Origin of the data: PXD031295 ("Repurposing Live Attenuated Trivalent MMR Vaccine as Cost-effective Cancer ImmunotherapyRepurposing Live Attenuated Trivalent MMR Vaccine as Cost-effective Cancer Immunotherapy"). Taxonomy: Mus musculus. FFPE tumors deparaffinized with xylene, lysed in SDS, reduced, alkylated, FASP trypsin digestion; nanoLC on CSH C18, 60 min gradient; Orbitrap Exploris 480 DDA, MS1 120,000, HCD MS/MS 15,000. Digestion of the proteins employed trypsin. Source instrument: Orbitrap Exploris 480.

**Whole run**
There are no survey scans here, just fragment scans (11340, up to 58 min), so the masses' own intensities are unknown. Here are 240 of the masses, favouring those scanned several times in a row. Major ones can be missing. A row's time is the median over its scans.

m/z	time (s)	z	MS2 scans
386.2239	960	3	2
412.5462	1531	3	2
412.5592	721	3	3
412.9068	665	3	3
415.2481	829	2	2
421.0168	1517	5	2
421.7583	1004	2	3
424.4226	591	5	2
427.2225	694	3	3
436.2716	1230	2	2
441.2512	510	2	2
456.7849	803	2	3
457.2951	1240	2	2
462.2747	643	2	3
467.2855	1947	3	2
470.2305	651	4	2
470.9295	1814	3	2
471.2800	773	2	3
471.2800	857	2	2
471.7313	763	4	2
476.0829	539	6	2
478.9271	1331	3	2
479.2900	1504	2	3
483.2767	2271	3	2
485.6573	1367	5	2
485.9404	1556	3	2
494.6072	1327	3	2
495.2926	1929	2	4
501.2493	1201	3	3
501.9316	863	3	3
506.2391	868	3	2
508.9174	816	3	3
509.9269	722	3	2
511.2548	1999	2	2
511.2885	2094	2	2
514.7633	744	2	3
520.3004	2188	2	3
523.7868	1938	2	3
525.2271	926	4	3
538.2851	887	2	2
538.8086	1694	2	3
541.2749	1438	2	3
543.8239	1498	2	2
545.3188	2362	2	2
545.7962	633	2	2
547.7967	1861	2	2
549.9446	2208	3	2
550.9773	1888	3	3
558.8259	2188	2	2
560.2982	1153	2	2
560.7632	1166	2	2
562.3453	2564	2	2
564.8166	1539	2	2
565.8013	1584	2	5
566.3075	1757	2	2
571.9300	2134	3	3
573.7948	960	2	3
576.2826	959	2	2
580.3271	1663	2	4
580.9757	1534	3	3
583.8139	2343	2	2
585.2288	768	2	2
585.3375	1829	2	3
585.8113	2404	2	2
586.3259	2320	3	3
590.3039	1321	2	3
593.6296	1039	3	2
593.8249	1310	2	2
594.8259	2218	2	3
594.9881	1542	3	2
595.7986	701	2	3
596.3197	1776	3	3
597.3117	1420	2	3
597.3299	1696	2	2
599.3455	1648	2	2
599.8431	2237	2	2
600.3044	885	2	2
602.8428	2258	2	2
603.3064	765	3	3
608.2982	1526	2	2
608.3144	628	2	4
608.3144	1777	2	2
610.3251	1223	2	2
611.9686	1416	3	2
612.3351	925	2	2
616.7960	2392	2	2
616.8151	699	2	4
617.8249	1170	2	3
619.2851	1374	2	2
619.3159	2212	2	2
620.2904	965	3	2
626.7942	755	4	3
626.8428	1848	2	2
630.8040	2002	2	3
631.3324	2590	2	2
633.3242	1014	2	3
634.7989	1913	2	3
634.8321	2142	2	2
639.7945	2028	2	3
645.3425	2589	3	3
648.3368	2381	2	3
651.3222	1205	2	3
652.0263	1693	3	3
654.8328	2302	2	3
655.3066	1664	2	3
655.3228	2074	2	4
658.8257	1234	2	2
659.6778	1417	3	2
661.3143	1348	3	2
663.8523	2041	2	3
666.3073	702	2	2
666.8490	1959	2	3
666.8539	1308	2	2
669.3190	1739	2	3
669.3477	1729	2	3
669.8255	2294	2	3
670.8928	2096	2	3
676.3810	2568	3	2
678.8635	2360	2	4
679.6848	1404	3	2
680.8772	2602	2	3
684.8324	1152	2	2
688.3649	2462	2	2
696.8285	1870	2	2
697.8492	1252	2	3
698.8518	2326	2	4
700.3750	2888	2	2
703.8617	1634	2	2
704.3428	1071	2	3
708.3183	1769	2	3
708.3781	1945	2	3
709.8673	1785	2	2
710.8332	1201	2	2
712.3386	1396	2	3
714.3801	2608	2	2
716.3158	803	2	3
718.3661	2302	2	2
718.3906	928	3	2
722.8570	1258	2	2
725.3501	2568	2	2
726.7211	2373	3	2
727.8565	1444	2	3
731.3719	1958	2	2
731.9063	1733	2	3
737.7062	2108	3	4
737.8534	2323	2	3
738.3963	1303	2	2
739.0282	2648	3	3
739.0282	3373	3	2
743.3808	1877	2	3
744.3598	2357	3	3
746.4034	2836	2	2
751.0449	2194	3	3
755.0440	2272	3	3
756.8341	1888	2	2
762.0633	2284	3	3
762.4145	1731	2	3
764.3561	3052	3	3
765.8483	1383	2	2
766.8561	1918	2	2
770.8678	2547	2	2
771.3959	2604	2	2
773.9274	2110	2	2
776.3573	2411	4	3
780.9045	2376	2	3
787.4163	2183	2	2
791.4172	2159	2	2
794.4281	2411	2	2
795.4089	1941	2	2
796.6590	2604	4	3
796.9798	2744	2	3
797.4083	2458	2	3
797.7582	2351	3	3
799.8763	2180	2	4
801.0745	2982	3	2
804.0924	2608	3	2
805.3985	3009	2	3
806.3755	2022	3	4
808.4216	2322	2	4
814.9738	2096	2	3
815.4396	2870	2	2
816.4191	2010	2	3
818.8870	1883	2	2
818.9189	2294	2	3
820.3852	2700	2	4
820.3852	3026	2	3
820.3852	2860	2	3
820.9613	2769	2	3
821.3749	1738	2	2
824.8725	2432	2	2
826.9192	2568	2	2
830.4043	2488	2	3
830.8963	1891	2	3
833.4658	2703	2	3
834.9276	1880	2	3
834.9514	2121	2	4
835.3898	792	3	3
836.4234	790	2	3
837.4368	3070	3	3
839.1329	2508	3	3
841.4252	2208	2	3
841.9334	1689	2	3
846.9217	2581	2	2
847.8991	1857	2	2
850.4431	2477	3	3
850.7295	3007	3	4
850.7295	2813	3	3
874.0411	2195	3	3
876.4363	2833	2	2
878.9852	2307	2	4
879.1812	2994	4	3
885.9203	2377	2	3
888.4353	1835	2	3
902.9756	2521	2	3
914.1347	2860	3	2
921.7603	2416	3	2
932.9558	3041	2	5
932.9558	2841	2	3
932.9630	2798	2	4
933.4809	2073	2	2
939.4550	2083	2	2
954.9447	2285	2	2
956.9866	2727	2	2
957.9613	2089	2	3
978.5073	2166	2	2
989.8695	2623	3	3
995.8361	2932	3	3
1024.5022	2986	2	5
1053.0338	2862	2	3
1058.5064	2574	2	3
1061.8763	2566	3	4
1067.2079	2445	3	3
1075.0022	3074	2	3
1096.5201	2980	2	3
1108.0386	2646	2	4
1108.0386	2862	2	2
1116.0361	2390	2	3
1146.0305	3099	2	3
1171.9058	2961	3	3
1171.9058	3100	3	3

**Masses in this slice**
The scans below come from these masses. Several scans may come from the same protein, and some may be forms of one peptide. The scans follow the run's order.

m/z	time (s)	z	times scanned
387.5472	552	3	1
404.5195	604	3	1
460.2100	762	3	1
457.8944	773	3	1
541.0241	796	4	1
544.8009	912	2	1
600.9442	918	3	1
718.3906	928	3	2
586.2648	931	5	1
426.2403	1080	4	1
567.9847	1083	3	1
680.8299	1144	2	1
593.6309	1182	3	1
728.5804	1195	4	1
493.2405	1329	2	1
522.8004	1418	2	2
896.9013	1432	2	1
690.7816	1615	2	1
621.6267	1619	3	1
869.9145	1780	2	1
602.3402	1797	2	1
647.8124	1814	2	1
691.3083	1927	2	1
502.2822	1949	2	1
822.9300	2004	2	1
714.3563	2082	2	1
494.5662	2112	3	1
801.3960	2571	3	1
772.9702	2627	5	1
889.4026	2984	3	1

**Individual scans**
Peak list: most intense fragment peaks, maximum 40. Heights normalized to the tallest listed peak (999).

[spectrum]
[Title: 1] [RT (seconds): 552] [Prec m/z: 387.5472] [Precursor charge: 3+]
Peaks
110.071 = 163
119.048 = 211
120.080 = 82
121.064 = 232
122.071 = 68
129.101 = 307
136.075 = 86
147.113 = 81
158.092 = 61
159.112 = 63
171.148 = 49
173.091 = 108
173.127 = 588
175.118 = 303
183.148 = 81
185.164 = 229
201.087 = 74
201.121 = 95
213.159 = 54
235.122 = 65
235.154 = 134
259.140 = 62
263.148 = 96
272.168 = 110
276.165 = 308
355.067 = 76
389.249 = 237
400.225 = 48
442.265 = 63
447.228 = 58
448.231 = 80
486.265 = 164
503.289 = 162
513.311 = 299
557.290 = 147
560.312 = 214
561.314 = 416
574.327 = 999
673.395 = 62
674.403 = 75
Candidate: KVVDDTNITR (0.99)
Identified fragments:
158.092 → y1-NH3
175.118 → y1
259.140 → y2-NH3
276.165 → y2
389.249 → y3
442.265 → b4
486.265 → y4-NH3
503.289 → y4
557.290 → b5

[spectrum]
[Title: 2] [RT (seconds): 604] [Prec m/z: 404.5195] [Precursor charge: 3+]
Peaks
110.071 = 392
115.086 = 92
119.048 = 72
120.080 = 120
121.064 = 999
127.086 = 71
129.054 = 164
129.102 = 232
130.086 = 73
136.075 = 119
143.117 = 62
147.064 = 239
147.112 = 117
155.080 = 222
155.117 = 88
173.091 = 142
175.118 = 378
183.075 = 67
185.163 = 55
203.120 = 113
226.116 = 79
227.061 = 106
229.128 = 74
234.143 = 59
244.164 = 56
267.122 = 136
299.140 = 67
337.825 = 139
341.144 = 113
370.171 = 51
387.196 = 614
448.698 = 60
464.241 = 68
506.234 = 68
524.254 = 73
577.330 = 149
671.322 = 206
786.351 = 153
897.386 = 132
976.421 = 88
Candidate: EAPQDFHPDR (0.99)
Identified fragments:
110.071 → immonium H
120.080 → immonium F
173.091 → a2
175.118 → y1
183.075 → b2-H2O
337.825 → y8^3+
341.144 → int(PQD)
370.171 → y3-NH3
387.196 → y3
448.698 → y7-H2O^2+
506.234 → y8^2+
524.254 → y4
671.322 → y5
786.351 → y6
897.386 → y7-NH3

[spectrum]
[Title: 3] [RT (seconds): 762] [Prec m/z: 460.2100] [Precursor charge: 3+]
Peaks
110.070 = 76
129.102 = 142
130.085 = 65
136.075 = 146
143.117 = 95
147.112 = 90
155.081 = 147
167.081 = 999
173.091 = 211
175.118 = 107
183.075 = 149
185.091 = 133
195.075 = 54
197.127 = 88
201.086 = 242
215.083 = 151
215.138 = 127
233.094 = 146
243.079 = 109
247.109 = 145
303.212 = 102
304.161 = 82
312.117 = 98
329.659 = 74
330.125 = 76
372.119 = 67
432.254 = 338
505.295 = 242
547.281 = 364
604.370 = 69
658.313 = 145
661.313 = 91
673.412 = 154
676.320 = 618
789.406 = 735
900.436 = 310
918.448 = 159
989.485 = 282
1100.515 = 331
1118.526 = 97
Candidate: EMEAELEDERK (0.99)
Identified fragments:
129.102 → y1-H2O
130.085 → y1-NH3
147.112 → y1
173.091 → int(EA-CO)
183.075 → int(EA-H2O)
201.086 → int(EA)
233.094 → a2
243.079 → b2-H2O
303.212 → y2
329.659 → y5-H2O^2+
372.119 → b3-H2O
432.254 → y3
547.281 → y4
658.313 → y5-H2O
676.320 → y5
789.406 → y6
900.436 → y7-H2O
918.448 → y7
989.485 → y8
1100.515 → y9-H2O
1118.526 → y9

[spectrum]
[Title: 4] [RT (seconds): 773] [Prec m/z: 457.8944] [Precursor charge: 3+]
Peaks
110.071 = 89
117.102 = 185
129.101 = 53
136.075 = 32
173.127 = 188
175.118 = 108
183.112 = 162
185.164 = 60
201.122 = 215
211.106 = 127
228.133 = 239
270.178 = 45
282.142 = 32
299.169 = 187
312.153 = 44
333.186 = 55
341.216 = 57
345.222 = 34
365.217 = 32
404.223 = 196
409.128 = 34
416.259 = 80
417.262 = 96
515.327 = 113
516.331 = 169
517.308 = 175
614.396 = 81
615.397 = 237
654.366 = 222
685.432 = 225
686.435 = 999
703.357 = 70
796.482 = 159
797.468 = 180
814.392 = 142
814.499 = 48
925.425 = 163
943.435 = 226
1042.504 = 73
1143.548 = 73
Candidate: EVTVEC(cam)HIAGTR (0.99)
Identified fragments:
110.071 → immonium H
175.118 → y1
201.122 → a2
211.106 → b2-H2O
312.153 → b3-H2O
333.186 → y3
404.223 → y4
517.308 → y5
654.366 → y6
814.392 → y7
925.425 → y8-H2O
943.435 → y8
1042.504 → y9
1143.548 → y10
Probably mixed in: VQAVVAVAR, 2+, precursor 456.78. Ions: b2 228.133, b3 299.169, y3 345.222, y4 416.259, y5 515.327, y6 614.396, y7 685.432

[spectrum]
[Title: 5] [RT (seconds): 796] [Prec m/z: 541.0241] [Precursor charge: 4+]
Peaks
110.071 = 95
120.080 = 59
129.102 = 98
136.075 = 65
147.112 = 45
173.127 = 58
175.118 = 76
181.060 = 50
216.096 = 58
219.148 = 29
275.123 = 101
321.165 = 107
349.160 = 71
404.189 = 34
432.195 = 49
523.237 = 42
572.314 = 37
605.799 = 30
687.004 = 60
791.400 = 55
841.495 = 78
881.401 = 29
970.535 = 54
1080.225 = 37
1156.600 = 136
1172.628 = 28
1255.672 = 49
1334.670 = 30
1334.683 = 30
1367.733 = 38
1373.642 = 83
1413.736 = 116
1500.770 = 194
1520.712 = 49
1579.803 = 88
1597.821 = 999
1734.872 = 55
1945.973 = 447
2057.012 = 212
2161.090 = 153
Candidate: SQGGPHPSGTVGEEIRPSVNR (0.99)
Identified fragments:
110.071 → immonium H
175.118 → y1
216.096 → b2
349.160 → int(GGPH)
523.237 → b12-NH3^2+
572.314 → y5
841.495 → y7
970.535 → y8
1156.600 → y10
1255.672 → y11
1413.736 → y13
1500.770 → y14
1579.803 → y15-H2O
1597.821 → y15
1734.872 → y16
1945.973 → y19
2057.012 → y20-NH3

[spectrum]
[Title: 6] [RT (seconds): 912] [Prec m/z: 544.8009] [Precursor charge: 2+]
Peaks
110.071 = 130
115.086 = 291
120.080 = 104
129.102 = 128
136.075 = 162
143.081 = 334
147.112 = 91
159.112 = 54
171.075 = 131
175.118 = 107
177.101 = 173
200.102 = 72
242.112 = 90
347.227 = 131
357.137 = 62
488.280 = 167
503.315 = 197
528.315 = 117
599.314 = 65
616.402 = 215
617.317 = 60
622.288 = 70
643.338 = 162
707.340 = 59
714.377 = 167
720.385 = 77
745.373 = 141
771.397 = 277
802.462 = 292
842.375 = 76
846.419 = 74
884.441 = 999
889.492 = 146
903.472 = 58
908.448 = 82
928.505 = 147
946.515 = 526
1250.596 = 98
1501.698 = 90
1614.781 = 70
Candidate: AAGSGELGVTVK (0.99)
Identified fragments:
115.086 → a2
129.102 → y1-H2O
143.081 → b2
147.112 → y1
200.102 → b3
347.227 → y3
503.315 → y5
616.402 → y6
802.462 → y8
889.492 → y9
928.505 → y10-H2O
946.515 → y10

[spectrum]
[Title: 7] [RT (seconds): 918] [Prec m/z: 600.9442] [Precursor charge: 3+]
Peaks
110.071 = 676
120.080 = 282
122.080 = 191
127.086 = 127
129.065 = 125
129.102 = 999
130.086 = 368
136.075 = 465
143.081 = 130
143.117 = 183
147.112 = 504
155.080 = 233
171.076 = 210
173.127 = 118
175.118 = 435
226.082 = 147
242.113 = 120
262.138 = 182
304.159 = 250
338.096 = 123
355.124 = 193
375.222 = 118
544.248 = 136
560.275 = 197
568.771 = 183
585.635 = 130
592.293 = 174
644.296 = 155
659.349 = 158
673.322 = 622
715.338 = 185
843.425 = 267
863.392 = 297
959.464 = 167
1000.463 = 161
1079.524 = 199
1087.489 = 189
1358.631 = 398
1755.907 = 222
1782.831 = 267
Candidate: QNEAASLSHC(cam)QAELDK (0.99)
Identified fragments:
110.071 → immonium H
129.102 → y1-H2O
130.086 → y1-NH3
147.112 → y1
226.082 → b2-NH3
262.138 → y2
355.124 → b3-NH3
375.222 → y3
544.248 → y9^2+
644.296 → y11^2+
715.338 → y13^2+
863.392 → y7
1000.463 → y8
1087.489 → y9
1358.631 → y12

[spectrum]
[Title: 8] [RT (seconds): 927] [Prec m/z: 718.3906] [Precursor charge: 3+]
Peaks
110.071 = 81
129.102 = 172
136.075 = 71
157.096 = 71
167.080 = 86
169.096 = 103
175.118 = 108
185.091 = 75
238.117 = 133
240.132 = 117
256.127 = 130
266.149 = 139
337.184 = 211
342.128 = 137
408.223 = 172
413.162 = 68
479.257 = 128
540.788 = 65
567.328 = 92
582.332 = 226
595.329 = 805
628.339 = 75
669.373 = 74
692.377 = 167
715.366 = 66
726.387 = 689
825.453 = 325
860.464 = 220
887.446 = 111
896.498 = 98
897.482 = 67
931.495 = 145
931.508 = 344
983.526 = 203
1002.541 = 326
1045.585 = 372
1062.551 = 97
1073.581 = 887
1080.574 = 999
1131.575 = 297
Candidate: RAPAAQPPAAAAPSAVGSPAAAPR (0.99)
Identified fragments:
129.102 → int(VG-CO)
157.096 → int(VG)
167.080 → int(PS-H2O)
169.096 → int(AP)
175.118 → y1
185.091 → int(PS)
238.117 → int(APS-H2O)
240.132 → int(APA)
256.127 → int(APS)
266.149 → int(PPA)
337.184 → int(PPAA)
408.223 → int(PPAAA)
479.257 → int(PPAAAA)
540.788 → y12^2+
582.332 → y6
595.329 → b6
669.373 → y7
692.377 → b7
726.387 → y8
825.453 → y9
860.464 → b9
896.498 → y10
931.508 → b10
983.526 → y11
1002.541 → b11
1045.585 → a12
1062.551 → y12-H2O
1073.581 → b12
1080.574 → y12

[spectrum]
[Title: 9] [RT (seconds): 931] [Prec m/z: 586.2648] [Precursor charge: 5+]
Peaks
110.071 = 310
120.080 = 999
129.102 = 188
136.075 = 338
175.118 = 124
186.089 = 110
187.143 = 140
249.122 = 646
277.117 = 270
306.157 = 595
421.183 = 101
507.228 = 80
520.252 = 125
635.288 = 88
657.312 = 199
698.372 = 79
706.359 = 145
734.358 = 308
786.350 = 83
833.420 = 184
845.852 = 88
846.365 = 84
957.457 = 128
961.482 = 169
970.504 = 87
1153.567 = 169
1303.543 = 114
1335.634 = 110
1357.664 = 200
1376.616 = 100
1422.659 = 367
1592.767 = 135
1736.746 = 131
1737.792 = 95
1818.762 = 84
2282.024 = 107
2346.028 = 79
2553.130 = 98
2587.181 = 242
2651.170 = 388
Candidate: FEPGQSHAGVVQYSHNQM(ox)QEHVDMR (0.90)
Identified fragments:
110.071 → immonium H
120.080 → immonium F
136.075 → immonium Y
175.118 → y1
249.122 → a2
277.117 → b2
306.157 → y2
421.183 → y3
507.228 → int(PGQSH)
520.252 → y4
657.312 → y5
786.350 → y6
845.852 → y13^2+
1303.543 → y10
1818.762 → y14
2282.024 → y19
2587.181 → y23-CH4SO
2651.170 → y23

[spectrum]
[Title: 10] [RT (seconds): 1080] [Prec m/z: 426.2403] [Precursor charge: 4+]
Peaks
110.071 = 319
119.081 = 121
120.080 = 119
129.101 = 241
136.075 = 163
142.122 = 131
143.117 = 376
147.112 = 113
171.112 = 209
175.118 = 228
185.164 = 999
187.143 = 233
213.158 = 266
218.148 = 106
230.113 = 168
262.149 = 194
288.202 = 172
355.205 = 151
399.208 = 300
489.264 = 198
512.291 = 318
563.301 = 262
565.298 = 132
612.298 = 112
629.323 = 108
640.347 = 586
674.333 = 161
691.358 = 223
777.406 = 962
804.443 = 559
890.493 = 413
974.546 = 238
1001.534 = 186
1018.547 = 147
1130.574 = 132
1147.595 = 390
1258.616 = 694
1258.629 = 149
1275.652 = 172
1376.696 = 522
Candidate: LVLTQEQLHQLHSR (0.99)
Identified fragments:
110.071 → immonium H
175.118 → y1
185.164 → a2
213.158 → b2
230.113 → int(TQ)
262.149 → y2
399.208 → y3
512.291 → y4
565.298 → y9-H2O^2+
629.323 → y10-H2O^2+
640.347 → y5
777.406 → y6
890.493 → y7
1018.547 → y8
1130.574 → y9-NH3
1147.595 → y9
1258.629 → y10-NH3
1275.652 → y10
1376.696 → y11

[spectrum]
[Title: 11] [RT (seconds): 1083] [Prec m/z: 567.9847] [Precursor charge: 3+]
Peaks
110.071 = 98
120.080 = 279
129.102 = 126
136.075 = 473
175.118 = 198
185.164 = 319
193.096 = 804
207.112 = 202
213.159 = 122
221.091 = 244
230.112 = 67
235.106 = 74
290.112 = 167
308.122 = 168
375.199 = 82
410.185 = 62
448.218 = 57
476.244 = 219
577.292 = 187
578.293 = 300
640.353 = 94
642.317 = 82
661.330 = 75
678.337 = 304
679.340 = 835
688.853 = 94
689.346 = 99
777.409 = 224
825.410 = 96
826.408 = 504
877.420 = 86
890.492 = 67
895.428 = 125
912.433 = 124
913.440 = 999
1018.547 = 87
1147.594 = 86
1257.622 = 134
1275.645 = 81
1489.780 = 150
The same neutral mass as scan 10, in a different charge state and at about the same time. Shared peaks include that scan's b2, y1, y5, y6, y7, y8, y9 and y10.
Candidate: LVLTQEQLHQLHSR (0.99)
Identified fragments:
110.071 → immonium H
175.118 → y1
185.164 → a2
213.159 → b2
640.353 → y5
688.853 → y11^2+
777.409 → y6
890.492 → y7
1018.547 → y8
1147.594 → y9
1275.645 → y10
1489.780 → y12

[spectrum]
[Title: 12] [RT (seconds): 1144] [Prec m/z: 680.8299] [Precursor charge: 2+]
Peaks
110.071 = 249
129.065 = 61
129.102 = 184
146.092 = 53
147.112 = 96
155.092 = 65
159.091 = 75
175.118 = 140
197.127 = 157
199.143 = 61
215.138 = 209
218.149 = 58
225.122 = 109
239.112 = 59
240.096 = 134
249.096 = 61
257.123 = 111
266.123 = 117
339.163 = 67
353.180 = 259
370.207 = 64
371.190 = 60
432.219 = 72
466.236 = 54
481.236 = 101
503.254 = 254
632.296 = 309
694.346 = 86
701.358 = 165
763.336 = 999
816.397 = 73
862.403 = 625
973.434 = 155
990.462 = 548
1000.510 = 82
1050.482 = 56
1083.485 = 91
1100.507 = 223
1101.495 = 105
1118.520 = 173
Candidate: ELQQVMEAQER (0.99)
Identified fragments:
175.118 → y1
215.138 → a2
225.122 → b2-H2O
257.123 → int(QQ)
353.180 → b3-H2O
370.207 → int(LQQ)
371.190 → b3
432.219 → y3
481.236 → b4-H2O
503.254 → y4
632.296 → y5
763.336 → y6
862.403 → y7
973.434 → y8-NH3
990.462 → y8
1100.507 → y9-H2O
1101.495 → y9-NH3
1118.520 → y9

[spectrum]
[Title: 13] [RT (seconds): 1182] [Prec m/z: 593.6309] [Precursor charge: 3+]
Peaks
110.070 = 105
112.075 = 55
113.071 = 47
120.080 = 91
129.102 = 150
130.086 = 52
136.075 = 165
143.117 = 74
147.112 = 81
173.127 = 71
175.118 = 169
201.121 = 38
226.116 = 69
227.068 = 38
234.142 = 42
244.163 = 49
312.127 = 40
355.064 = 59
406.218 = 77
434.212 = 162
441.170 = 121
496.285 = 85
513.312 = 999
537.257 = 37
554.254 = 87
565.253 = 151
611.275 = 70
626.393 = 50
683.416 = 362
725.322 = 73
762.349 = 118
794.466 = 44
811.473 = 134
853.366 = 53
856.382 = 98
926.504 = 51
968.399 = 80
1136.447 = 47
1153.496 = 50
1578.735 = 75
Candidate: SSHELGNQDQGIPQLR (0.99)
Identified fragments:
110.070 → immonium H
175.118 → y1
226.116 → int(PQ)
312.127 → b3
441.170 → b4
496.285 → y4-NH3
513.312 → y4
554.254 → b5
611.275 → b6
626.393 → y5
683.416 → y6
725.322 → b7
811.473 → y7
853.366 → b8
926.504 → y8
968.399 → b9
1136.447 → b11-NH3

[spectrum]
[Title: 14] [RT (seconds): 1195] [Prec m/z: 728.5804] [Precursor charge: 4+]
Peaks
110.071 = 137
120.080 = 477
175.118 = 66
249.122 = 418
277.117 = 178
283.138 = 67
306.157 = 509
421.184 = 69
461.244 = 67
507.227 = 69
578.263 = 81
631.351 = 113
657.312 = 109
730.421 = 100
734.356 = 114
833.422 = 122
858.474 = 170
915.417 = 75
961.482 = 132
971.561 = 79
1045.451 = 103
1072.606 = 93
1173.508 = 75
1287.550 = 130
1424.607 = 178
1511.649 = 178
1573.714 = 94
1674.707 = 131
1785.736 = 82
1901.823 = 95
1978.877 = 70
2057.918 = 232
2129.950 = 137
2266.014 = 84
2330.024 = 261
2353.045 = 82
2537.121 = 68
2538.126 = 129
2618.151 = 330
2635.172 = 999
Against scan 9, the neutral mass is about 16.00 Da lighter. Recurring here: scan 9's b2, y1, y2, y3 and y5. Shifted by that mass: that scan's y10 to 1287.550, y19 to 2266.014, y23 to 2635.172.
Candidate: FEPGQSHAGVVQYSHNQMQEHVDMR (0.99)
Identified fragments:
110.071 → immonium H
120.080 → immonium F
175.118 → y1
249.122 → a2
277.117 → b2
283.138 → int(PGQ)
306.157 → y2
421.184 → y3
507.227 → int(PGQSH)
578.263 → int(PGQSHA)
657.312 → y5
1045.451 → y8
1173.508 → y9
1287.550 → y10
1424.607 → y11
1511.649 → y12
1674.707 → y13
1785.736 → y14-NH3
1901.823 → y15
2057.918 → y17
2266.014 → y19
2353.045 → y20
2538.126 → y22
2618.151 → y23-NH3
2635.172 → y23

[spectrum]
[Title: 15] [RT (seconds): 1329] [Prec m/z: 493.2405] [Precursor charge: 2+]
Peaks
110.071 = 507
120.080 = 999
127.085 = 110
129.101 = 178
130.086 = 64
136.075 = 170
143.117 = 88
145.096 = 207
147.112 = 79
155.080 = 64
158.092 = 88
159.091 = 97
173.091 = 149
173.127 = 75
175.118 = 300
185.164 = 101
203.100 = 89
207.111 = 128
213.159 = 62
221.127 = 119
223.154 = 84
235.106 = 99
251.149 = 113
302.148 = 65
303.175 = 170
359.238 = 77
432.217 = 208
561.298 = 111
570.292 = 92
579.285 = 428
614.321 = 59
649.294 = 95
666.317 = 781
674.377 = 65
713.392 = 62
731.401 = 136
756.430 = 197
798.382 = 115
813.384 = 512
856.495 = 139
Candidate: ATFSFEAGR (0.99)
Identified fragments:
120.080 → immonium F
145.096 → a2
155.080 → b2-H2O
158.092 → y1-NH3
173.091 → b2
175.118 → y1
207.111 → int(FS-CO)
235.106 → int(FS)
302.148 → b3-H2O
303.175 → y3
432.217 → y4
579.285 → y5
649.294 → y6-NH3
666.317 → y6
813.384 → y7

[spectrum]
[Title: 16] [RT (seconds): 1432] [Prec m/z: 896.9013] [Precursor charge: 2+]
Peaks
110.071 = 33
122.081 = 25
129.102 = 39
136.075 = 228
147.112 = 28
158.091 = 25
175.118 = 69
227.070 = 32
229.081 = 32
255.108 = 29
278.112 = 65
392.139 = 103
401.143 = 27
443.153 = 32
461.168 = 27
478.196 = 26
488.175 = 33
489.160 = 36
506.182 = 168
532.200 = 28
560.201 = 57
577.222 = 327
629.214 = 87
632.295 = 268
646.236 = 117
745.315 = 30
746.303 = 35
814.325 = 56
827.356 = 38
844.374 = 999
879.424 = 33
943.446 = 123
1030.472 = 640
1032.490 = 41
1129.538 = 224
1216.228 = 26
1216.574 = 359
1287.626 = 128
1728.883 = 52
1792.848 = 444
Candidate: M(ox)DKDAETHRLM(ox)EER (0.90)
Identified fragments:
110.071 → immonium H
158.091 → y1-NH3
175.118 → y1
478.196 → a4
488.175 → b4-H2O
489.160 → b4-NH3
506.182 → b4
560.201 → b5-NH3
577.222 → b5
745.315 → b12^2+
1216.574 → y9
1287.626 → y10

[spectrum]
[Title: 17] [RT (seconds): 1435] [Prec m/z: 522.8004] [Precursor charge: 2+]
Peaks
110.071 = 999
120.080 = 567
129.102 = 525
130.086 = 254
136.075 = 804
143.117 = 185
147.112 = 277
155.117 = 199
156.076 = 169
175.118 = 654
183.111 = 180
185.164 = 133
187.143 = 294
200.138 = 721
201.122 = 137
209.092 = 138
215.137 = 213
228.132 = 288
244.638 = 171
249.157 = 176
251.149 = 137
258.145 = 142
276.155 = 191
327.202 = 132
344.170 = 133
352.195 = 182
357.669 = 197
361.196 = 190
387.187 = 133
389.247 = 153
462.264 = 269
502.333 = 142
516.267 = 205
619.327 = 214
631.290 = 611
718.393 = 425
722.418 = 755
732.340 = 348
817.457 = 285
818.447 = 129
Candidate: NLVVTIEEK (0.99)
Identified fragments:
129.102 → y1-H2O
130.086 → y1-NH3
147.112 → y1
200.138 → a2
228.132 → b2
258.145 → y2-H2O
276.155 → y2
327.202 → b3
387.187 → y3-H2O
619.327 → y5
718.393 → y6
817.457 → y7

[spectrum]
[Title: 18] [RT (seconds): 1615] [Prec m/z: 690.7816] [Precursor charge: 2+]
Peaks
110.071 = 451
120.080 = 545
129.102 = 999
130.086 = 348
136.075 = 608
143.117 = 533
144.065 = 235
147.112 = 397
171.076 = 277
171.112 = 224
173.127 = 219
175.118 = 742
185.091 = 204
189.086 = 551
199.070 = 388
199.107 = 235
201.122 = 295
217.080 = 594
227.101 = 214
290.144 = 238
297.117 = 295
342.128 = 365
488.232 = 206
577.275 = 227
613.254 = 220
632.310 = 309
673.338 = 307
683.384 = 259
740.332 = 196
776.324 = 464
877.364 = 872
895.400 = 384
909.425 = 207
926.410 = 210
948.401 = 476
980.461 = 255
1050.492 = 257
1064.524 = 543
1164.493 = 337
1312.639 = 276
Candidate: SEDTATYFC(cam)MR (0.99)
Identified fragments:
120.080 → immonium F
136.075 → immonium Y
175.118 → y1
189.086 → a2
199.070 → b2-H2O
217.080 → b2
613.254 → y4
776.324 → y5
877.364 → y6
948.401 → y7

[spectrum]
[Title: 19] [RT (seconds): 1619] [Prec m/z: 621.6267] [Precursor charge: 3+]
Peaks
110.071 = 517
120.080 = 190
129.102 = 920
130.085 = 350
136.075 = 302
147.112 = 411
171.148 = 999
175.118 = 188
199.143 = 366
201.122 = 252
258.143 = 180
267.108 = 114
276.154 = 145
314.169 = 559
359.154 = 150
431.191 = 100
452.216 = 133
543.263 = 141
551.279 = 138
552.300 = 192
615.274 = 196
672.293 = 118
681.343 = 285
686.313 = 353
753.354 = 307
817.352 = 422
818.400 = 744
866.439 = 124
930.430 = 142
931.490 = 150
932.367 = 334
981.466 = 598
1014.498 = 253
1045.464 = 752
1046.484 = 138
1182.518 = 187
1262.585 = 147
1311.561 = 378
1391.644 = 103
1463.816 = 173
Candidate: KDDLEDTDIHEYLEK (0.99)
Identified fragments:
110.071 → immonium H
129.102 → y1-H2O
130.085 → y1-NH3
136.075 → immonium Y
147.112 → y1
258.143 → y2-H2O
267.108 → int(HE)
276.154 → y2
359.154 → b3
552.300 → y4
681.343 → y5
817.352 → b7
818.400 → y6
931.490 → y7
1045.464 → b9
1182.518 → b10
1262.585 → y10
1311.561 → b11

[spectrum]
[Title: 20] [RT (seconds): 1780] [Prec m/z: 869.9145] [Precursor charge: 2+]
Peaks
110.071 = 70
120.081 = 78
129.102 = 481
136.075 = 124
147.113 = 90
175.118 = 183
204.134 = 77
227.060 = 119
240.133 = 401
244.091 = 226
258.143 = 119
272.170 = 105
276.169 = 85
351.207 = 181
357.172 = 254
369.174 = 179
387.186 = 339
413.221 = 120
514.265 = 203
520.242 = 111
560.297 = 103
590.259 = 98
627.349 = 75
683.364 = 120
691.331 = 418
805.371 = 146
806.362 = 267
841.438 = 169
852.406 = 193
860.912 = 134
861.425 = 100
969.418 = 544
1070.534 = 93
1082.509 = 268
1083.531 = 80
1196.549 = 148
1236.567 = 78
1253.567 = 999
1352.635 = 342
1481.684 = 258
Candidate: EKEVGNLYDMFHTR (0.99)
Identified fragments:
110.071 → immonium H
120.081 → immonium F
136.075 → immonium Y
175.118 → y1
240.133 → b2-H2O
258.143 → b2
276.169 → y2
369.174 → b3-H2O
387.186 → b3
413.221 → y3
560.297 → y4
590.259 → y9-NH3^2+
691.331 → y5
806.362 → y6
860.912 → p-H2O^2+
969.418 → y7
1082.509 → y8
1196.549 → y9
1253.567 → y10
1352.635 → y11
1481.684 → y12

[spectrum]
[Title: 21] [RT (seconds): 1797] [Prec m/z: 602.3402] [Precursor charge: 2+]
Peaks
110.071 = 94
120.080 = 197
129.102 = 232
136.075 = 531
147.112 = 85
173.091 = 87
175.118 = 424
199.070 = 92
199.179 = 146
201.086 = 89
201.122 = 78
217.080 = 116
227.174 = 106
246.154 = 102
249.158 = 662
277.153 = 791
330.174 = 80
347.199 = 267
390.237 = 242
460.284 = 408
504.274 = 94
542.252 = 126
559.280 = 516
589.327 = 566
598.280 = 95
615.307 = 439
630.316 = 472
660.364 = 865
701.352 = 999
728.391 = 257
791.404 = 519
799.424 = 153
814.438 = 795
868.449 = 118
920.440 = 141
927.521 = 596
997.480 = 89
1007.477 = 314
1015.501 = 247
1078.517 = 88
Candidate: LYLLAAPSAER (0.99)
Identified fragments:
136.075 → immonium Y
173.091 → int(AE-CO)
175.118 → y1
199.179 → int(LL-CO)
201.086 → int(AE)
227.174 → int(LL)
249.158 → a2
277.153 → b2
390.237 → b3
542.252 → y5-NH3
559.280 → y5
630.316 → y6
701.352 → y7
814.438 → y8
927.521 → y9
Probably mixed in: KTQEQLASEMAELTAR, 3+, precursor 602.64. Ions: y2 246.154, y3 347.199, y4 460.284, y5 589.327, b5 615.307, y6 660.364, b6 728.391, y7 791.404, b7 799.424, y8 920.440, y9 1007.477, b9 1015.501, y10 1078.517

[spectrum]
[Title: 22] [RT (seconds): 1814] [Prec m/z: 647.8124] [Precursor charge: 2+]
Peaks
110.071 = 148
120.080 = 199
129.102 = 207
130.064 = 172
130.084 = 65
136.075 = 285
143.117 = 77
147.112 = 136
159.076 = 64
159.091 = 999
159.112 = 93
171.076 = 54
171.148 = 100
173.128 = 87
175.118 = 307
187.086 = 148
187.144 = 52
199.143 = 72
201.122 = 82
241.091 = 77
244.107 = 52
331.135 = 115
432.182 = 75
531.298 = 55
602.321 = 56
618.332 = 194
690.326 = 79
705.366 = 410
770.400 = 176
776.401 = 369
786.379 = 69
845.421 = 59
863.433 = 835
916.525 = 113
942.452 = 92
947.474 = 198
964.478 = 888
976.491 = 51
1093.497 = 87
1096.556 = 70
Candidate: SGWTSASSWAVR (0.99)
Identified fragments:
159.076 → int(SA)
159.091 → immonium W
175.118 → y1
244.107 → int(GW)
331.135 → b3
432.182 → b4
531.298 → y4
618.332 → y5
705.366 → y6
776.401 → y7
845.421 → y8-H2O
863.433 → y8
964.478 → y9

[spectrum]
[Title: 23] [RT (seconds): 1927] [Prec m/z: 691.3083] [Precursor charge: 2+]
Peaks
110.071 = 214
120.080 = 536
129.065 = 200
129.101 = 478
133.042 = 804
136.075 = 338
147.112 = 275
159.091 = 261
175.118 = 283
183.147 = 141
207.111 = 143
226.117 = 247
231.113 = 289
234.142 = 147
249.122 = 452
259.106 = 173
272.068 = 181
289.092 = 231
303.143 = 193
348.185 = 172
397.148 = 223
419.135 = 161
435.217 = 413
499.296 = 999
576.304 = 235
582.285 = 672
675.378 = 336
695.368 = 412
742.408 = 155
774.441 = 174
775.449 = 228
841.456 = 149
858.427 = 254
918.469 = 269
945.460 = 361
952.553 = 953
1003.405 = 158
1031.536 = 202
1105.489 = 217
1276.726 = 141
Candidate: EFC(cam)SYIFSNSK (0.99)
Identified fragments:
120.080 → immonium F
129.101 → y1-H2O
133.042 → immonium C(cam)
136.075 → immonium Y
147.112 → y1
234.142 → y2
249.122 → a2
259.106 → b2-H2O
348.185 → y3
419.135 → b3-H2O
435.217 → y4
582.285 → y5
695.368 → y6
858.427 → y7
945.460 → y8
1105.489 → y9

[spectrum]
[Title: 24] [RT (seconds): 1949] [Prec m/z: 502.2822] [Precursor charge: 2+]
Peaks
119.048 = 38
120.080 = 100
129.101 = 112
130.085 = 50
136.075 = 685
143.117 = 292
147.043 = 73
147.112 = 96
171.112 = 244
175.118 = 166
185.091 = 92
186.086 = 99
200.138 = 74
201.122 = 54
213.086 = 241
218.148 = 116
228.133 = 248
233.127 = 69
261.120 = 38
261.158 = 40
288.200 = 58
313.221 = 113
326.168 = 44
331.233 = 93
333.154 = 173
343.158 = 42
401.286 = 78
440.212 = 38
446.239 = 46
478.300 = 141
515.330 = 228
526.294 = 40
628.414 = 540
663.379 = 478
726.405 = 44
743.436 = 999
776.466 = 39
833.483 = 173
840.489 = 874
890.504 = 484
Candidate: YPDLNLLR (0.50) or YPDLNLIR (0.50)
The sequence fits with Ile and with Leu.
Identified fragments for the leading candidate:
136.075 → immonium Y
175.118 → y1
185.091 → int(PD-CO)
200.138 → int(LN-CO)
213.086 → int(PD)
228.133 → int(LN)
233.127 → a2
261.120 → b2
288.200 → y2
326.168 → int(PDL)
343.158 → int(DLN)
401.286 → y3
440.212 → int(PDLN)
515.330 → y4
628.414 → y5
726.405 → y6-NH3
743.436 → y6
840.489 → y7

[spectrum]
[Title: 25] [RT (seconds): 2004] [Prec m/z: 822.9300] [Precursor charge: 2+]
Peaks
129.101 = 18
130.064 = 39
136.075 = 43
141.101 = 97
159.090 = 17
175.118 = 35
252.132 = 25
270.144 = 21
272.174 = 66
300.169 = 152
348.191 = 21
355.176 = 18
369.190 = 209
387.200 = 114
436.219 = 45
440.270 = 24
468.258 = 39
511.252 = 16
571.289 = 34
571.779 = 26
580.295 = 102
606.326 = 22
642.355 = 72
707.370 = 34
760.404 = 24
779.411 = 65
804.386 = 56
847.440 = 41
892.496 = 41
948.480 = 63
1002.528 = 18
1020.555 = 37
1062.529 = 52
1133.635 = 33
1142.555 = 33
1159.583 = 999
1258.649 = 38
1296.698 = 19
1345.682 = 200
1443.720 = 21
Candidate: IWSVPNTSC(cam)VQVVR (0.99)
Identified fragments:
159.090 → immonium W
175.118 → y1
272.174 → a2
300.169 → b2
369.190 → b3-H2O
387.200 → b3
468.258 → b4-H2O
571.289 → y10-H2O^2+
571.779 → y10-NH3^2+
580.295 → y10^2+
760.404 → y6
847.440 → y7
948.480 → y8
1062.529 → y9
1142.555 → y10-NH3
1159.583 → y10
1258.649 → y11
1345.682 → y12

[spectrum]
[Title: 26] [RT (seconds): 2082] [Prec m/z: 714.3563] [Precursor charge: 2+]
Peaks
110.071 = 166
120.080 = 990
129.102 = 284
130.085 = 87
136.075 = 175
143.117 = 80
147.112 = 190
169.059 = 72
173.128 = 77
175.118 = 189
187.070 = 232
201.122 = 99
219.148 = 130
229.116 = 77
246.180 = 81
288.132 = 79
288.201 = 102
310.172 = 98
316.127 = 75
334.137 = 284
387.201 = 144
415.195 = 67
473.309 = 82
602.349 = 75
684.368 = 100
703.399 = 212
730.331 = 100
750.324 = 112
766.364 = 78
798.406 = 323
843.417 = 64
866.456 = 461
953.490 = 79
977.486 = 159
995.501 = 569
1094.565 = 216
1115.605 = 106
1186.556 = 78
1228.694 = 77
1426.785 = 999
Candidate: EGFVEYTEQVVK (0.99)
Identified fragments:
120.080 → immonium F
129.102 → y1-H2O
130.085 → y1-NH3
136.075 → immonium Y
147.112 → y1
169.059 → b2-H2O
187.070 → b2
201.122 → int(VE-CO)
229.116 → int(VE)
246.180 → y2
316.127 → b3-H2O
334.137 → b3
415.195 → b4-H2O
473.309 → y4
602.349 → y5
703.399 → y6
866.456 → y7
977.486 → y8-H2O
995.501 → y8
1094.565 → y9

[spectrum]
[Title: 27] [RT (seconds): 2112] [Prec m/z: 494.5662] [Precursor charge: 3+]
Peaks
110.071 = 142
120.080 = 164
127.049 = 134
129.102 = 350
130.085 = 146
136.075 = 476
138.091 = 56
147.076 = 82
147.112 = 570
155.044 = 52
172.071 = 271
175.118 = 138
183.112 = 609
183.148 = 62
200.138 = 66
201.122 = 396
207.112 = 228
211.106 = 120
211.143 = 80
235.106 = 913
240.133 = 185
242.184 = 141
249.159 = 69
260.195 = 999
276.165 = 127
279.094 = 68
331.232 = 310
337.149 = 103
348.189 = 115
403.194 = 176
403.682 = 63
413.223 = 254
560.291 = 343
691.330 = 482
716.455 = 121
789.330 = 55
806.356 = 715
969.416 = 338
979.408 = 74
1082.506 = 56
Compared with scan 20, this peptide measures about 257.14 Da lighter. Shared peaks include that scan's y1, y2, y3, y4, y5, y6, y7 and y8.
Candidate: EVGNLYDMFHTR (0.99)
Identified fragments:
110.071 → immonium H
120.080 → immonium F
136.075 → immonium Y
175.118 → y1
201.122 → a2
211.106 → b2-H2O
276.165 → y2
403.682 → y6^2+
413.223 → y3
560.291 → y4
691.330 → y5
789.330 → y6-NH3
806.356 → y6
969.416 → y7
1082.506 → y8

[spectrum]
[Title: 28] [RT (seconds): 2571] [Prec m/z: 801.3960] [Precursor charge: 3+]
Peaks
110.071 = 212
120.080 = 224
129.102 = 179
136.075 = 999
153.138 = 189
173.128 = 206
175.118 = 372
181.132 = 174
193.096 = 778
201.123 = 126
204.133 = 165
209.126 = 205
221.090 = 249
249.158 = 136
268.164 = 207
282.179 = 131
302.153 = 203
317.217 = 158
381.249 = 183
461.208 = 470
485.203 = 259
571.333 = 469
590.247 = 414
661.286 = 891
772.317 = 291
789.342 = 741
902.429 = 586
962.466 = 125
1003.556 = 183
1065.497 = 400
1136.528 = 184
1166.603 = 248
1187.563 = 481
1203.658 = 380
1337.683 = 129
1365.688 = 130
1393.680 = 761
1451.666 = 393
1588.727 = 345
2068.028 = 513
Candidate: GYNPGLLVHSDLAYLQAEGGGDR (0.99)
Identified fragments:
110.071 → immonium H
136.075 → immonium Y
175.118 → y1
193.096 → a2
221.090 → b2
268.164 → int(PGL)
381.249 → int(PGLL)
461.208 → y5
590.247 → y6
661.286 → y7
772.317 → y8-NH3
789.342 → y8
902.429 → y9
962.466 → b18-H2O^2+
1065.497 → y10
1136.528 → y11
1337.683 → b13
1451.666 → y14
1588.727 → y15
2068.028 → y20

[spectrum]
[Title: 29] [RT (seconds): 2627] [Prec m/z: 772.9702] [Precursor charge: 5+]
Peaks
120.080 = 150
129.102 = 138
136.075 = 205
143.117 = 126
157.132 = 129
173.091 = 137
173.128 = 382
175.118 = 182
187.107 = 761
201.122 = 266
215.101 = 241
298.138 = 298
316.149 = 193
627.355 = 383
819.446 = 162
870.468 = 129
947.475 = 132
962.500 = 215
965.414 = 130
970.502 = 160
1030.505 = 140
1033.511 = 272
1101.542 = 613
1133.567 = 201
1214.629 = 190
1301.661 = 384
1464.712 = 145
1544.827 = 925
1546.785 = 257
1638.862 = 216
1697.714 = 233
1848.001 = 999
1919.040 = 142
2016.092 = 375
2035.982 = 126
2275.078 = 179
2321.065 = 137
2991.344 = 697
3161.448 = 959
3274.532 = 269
Candidate: DVTVTAIGIGDMFHETHESENLYSIAC(cam)DKPQQVR (0.90)
Identified fragments:
120.080 → immonium F
136.075 → immonium Y
173.091 → int(TA)
173.128 → int(VT-CO)
175.118 → y1
187.107 → a2
201.122 → int(VT)
215.101 → b2
298.138 → b3-H2O
316.149 → b3
627.355 → y5
870.468 → y7
1030.505 → y8
1101.542 → y9
1214.629 → y10
1301.661 → y11
1464.712 → y12
2275.078 → y19
2991.344 → b27
3161.448 → y27
3274.532 → y28

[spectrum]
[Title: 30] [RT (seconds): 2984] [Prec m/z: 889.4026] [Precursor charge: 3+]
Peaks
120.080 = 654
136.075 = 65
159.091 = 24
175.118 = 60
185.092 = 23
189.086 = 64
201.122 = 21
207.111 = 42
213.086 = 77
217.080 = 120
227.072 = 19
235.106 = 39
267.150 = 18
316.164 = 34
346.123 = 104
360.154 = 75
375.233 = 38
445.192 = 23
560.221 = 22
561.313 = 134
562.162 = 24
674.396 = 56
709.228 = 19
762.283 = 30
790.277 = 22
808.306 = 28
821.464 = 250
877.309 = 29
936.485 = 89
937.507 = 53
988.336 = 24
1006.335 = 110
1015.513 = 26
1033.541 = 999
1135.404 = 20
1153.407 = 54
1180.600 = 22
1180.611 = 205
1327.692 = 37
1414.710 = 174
Candidate: SEEVDDSDEFVSFFPDFIWTVR (0.99)
Identified fragments:
120.080 → immonium F
159.091 → immonium W
175.118 → y1
185.092 → int(PD-CO)
189.086 → a2
201.122 → int(TV)
207.111 → int(SF-CO)
213.086 → int(PD)
217.080 → b2
235.106 → int(SF)
346.123 → b3
360.154 → int(FPD)
375.233 → y3
445.192 → b4
560.221 → b5
561.313 → y4
674.396 → y5
762.283 → b7
821.464 → y6
877.309 → b8
936.485 → y7
988.336 → b9-H2O
1006.335 → b9
1033.541 → y8
1135.404 → b10-H2O
1153.407 → b10
1180.611 → y9
1327.692 → y10
1414.710 → y11

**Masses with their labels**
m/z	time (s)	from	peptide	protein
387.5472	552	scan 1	KVVDDTNITR	Krt18 (or a close relative)
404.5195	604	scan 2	EAPQDFHPDR	Flna
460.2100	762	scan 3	EMEAELEDERK	Myh9
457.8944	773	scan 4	EVTVEC(cam)HIAGTR	Atp1b3
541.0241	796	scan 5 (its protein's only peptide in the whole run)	SQGGPHPSGTVGEEIRPSVNR	Grap2 (rests on one peptide)
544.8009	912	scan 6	AAGSGELGVTVK	Flnb
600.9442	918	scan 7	QNEAASLSHC(cam)QAELDK	Gbp7
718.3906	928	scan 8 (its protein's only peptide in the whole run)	RAPAAQPPAAAAPSAVGSPAAAPR	Chchd2 (rests on one peptide)
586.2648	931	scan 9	FEPGQSHAGVVQYSHNQM(ox)QEHVDMR	Col6a1
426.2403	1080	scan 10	LVLTQEQLHQLHSR	Dctn1
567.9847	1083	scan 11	LVLTQEQLHQLHSR	Dctn1
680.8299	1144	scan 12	ELQQVMEAQER	Gbp7
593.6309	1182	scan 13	SSHELGNQDQGIPQLR	Gimap4
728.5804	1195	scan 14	FEPGQSHAGVVQYSHNQMQEHVDMR	Col6a1
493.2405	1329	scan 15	ATFSFEAGR	Dok2
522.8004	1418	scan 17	NLVVTIEEK	Gbp7
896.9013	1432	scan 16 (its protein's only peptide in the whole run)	M(ox)DKDAETHRLM(ox)EER	Cfap210 (rests on one peptide)
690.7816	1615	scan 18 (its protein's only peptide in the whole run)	SEDTATYFC(cam)MR	Ighv11-1 (rests on one peptide)
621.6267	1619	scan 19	KDDLEDTDIHEYLEK	Gimap4
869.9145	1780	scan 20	EKEVGNLYDMFHTR	Samhd1
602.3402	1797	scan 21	LYLLAAPSAER	Dok2
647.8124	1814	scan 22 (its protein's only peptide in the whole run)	SGWTSASSWAVR	Scaf11 (rests on one peptide)
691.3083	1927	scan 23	EFC(cam)SYIFSNSK	Gbp7
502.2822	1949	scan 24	YPDLNLLR (I or L uncertain)	Csprs (or a close relative)
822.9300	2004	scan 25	IWSVPNTSC(cam)VQVVR	Prpf19
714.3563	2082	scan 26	EGFVEYTEQVVK	Ipo5 (or a close relative)
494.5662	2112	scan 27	EVGNLYDMFHTR	Samhd1
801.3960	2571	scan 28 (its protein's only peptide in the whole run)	GYNPGLLVHSDLAYLQAEGGGDR	Nfkb1 (rests on one peptide)
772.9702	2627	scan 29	DVTVTAIGIGDMFHETHESENLYSIAC(cam)DKPQQVR	Col6a2
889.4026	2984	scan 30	SEEVDDSDEFVSFFPDFIWTVR	Gbp7

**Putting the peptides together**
- Scans 7, 12, 17, 23 and 30: 5 peptides of Guanylate-binding protein 7 (Gbp7, Q91Z40). These scans cover residues 160-181, 267-277, 382-390, 397-412 and 511-521 of its 638 residues.
- Scans 13 and 19: 2 peptides of GTPase IMAP family member 4 (Gimap4, Q99JY3). These scans cover residues 17-32 and 156-170 of its 328 residues.
- Scans 15 and 21: 2 peptides of Docking protein 2 (Dok2, O70469). These scans cover residues 95-105 and 209-217 of its 412 residues.
- Scans 20 and 27: 2 peptides of Deoxynucleoside triphosphate triphosphohydrolase SAMHD1 (Samhd1, Q60710). These scans cover residues 396-409 of its 658 residues.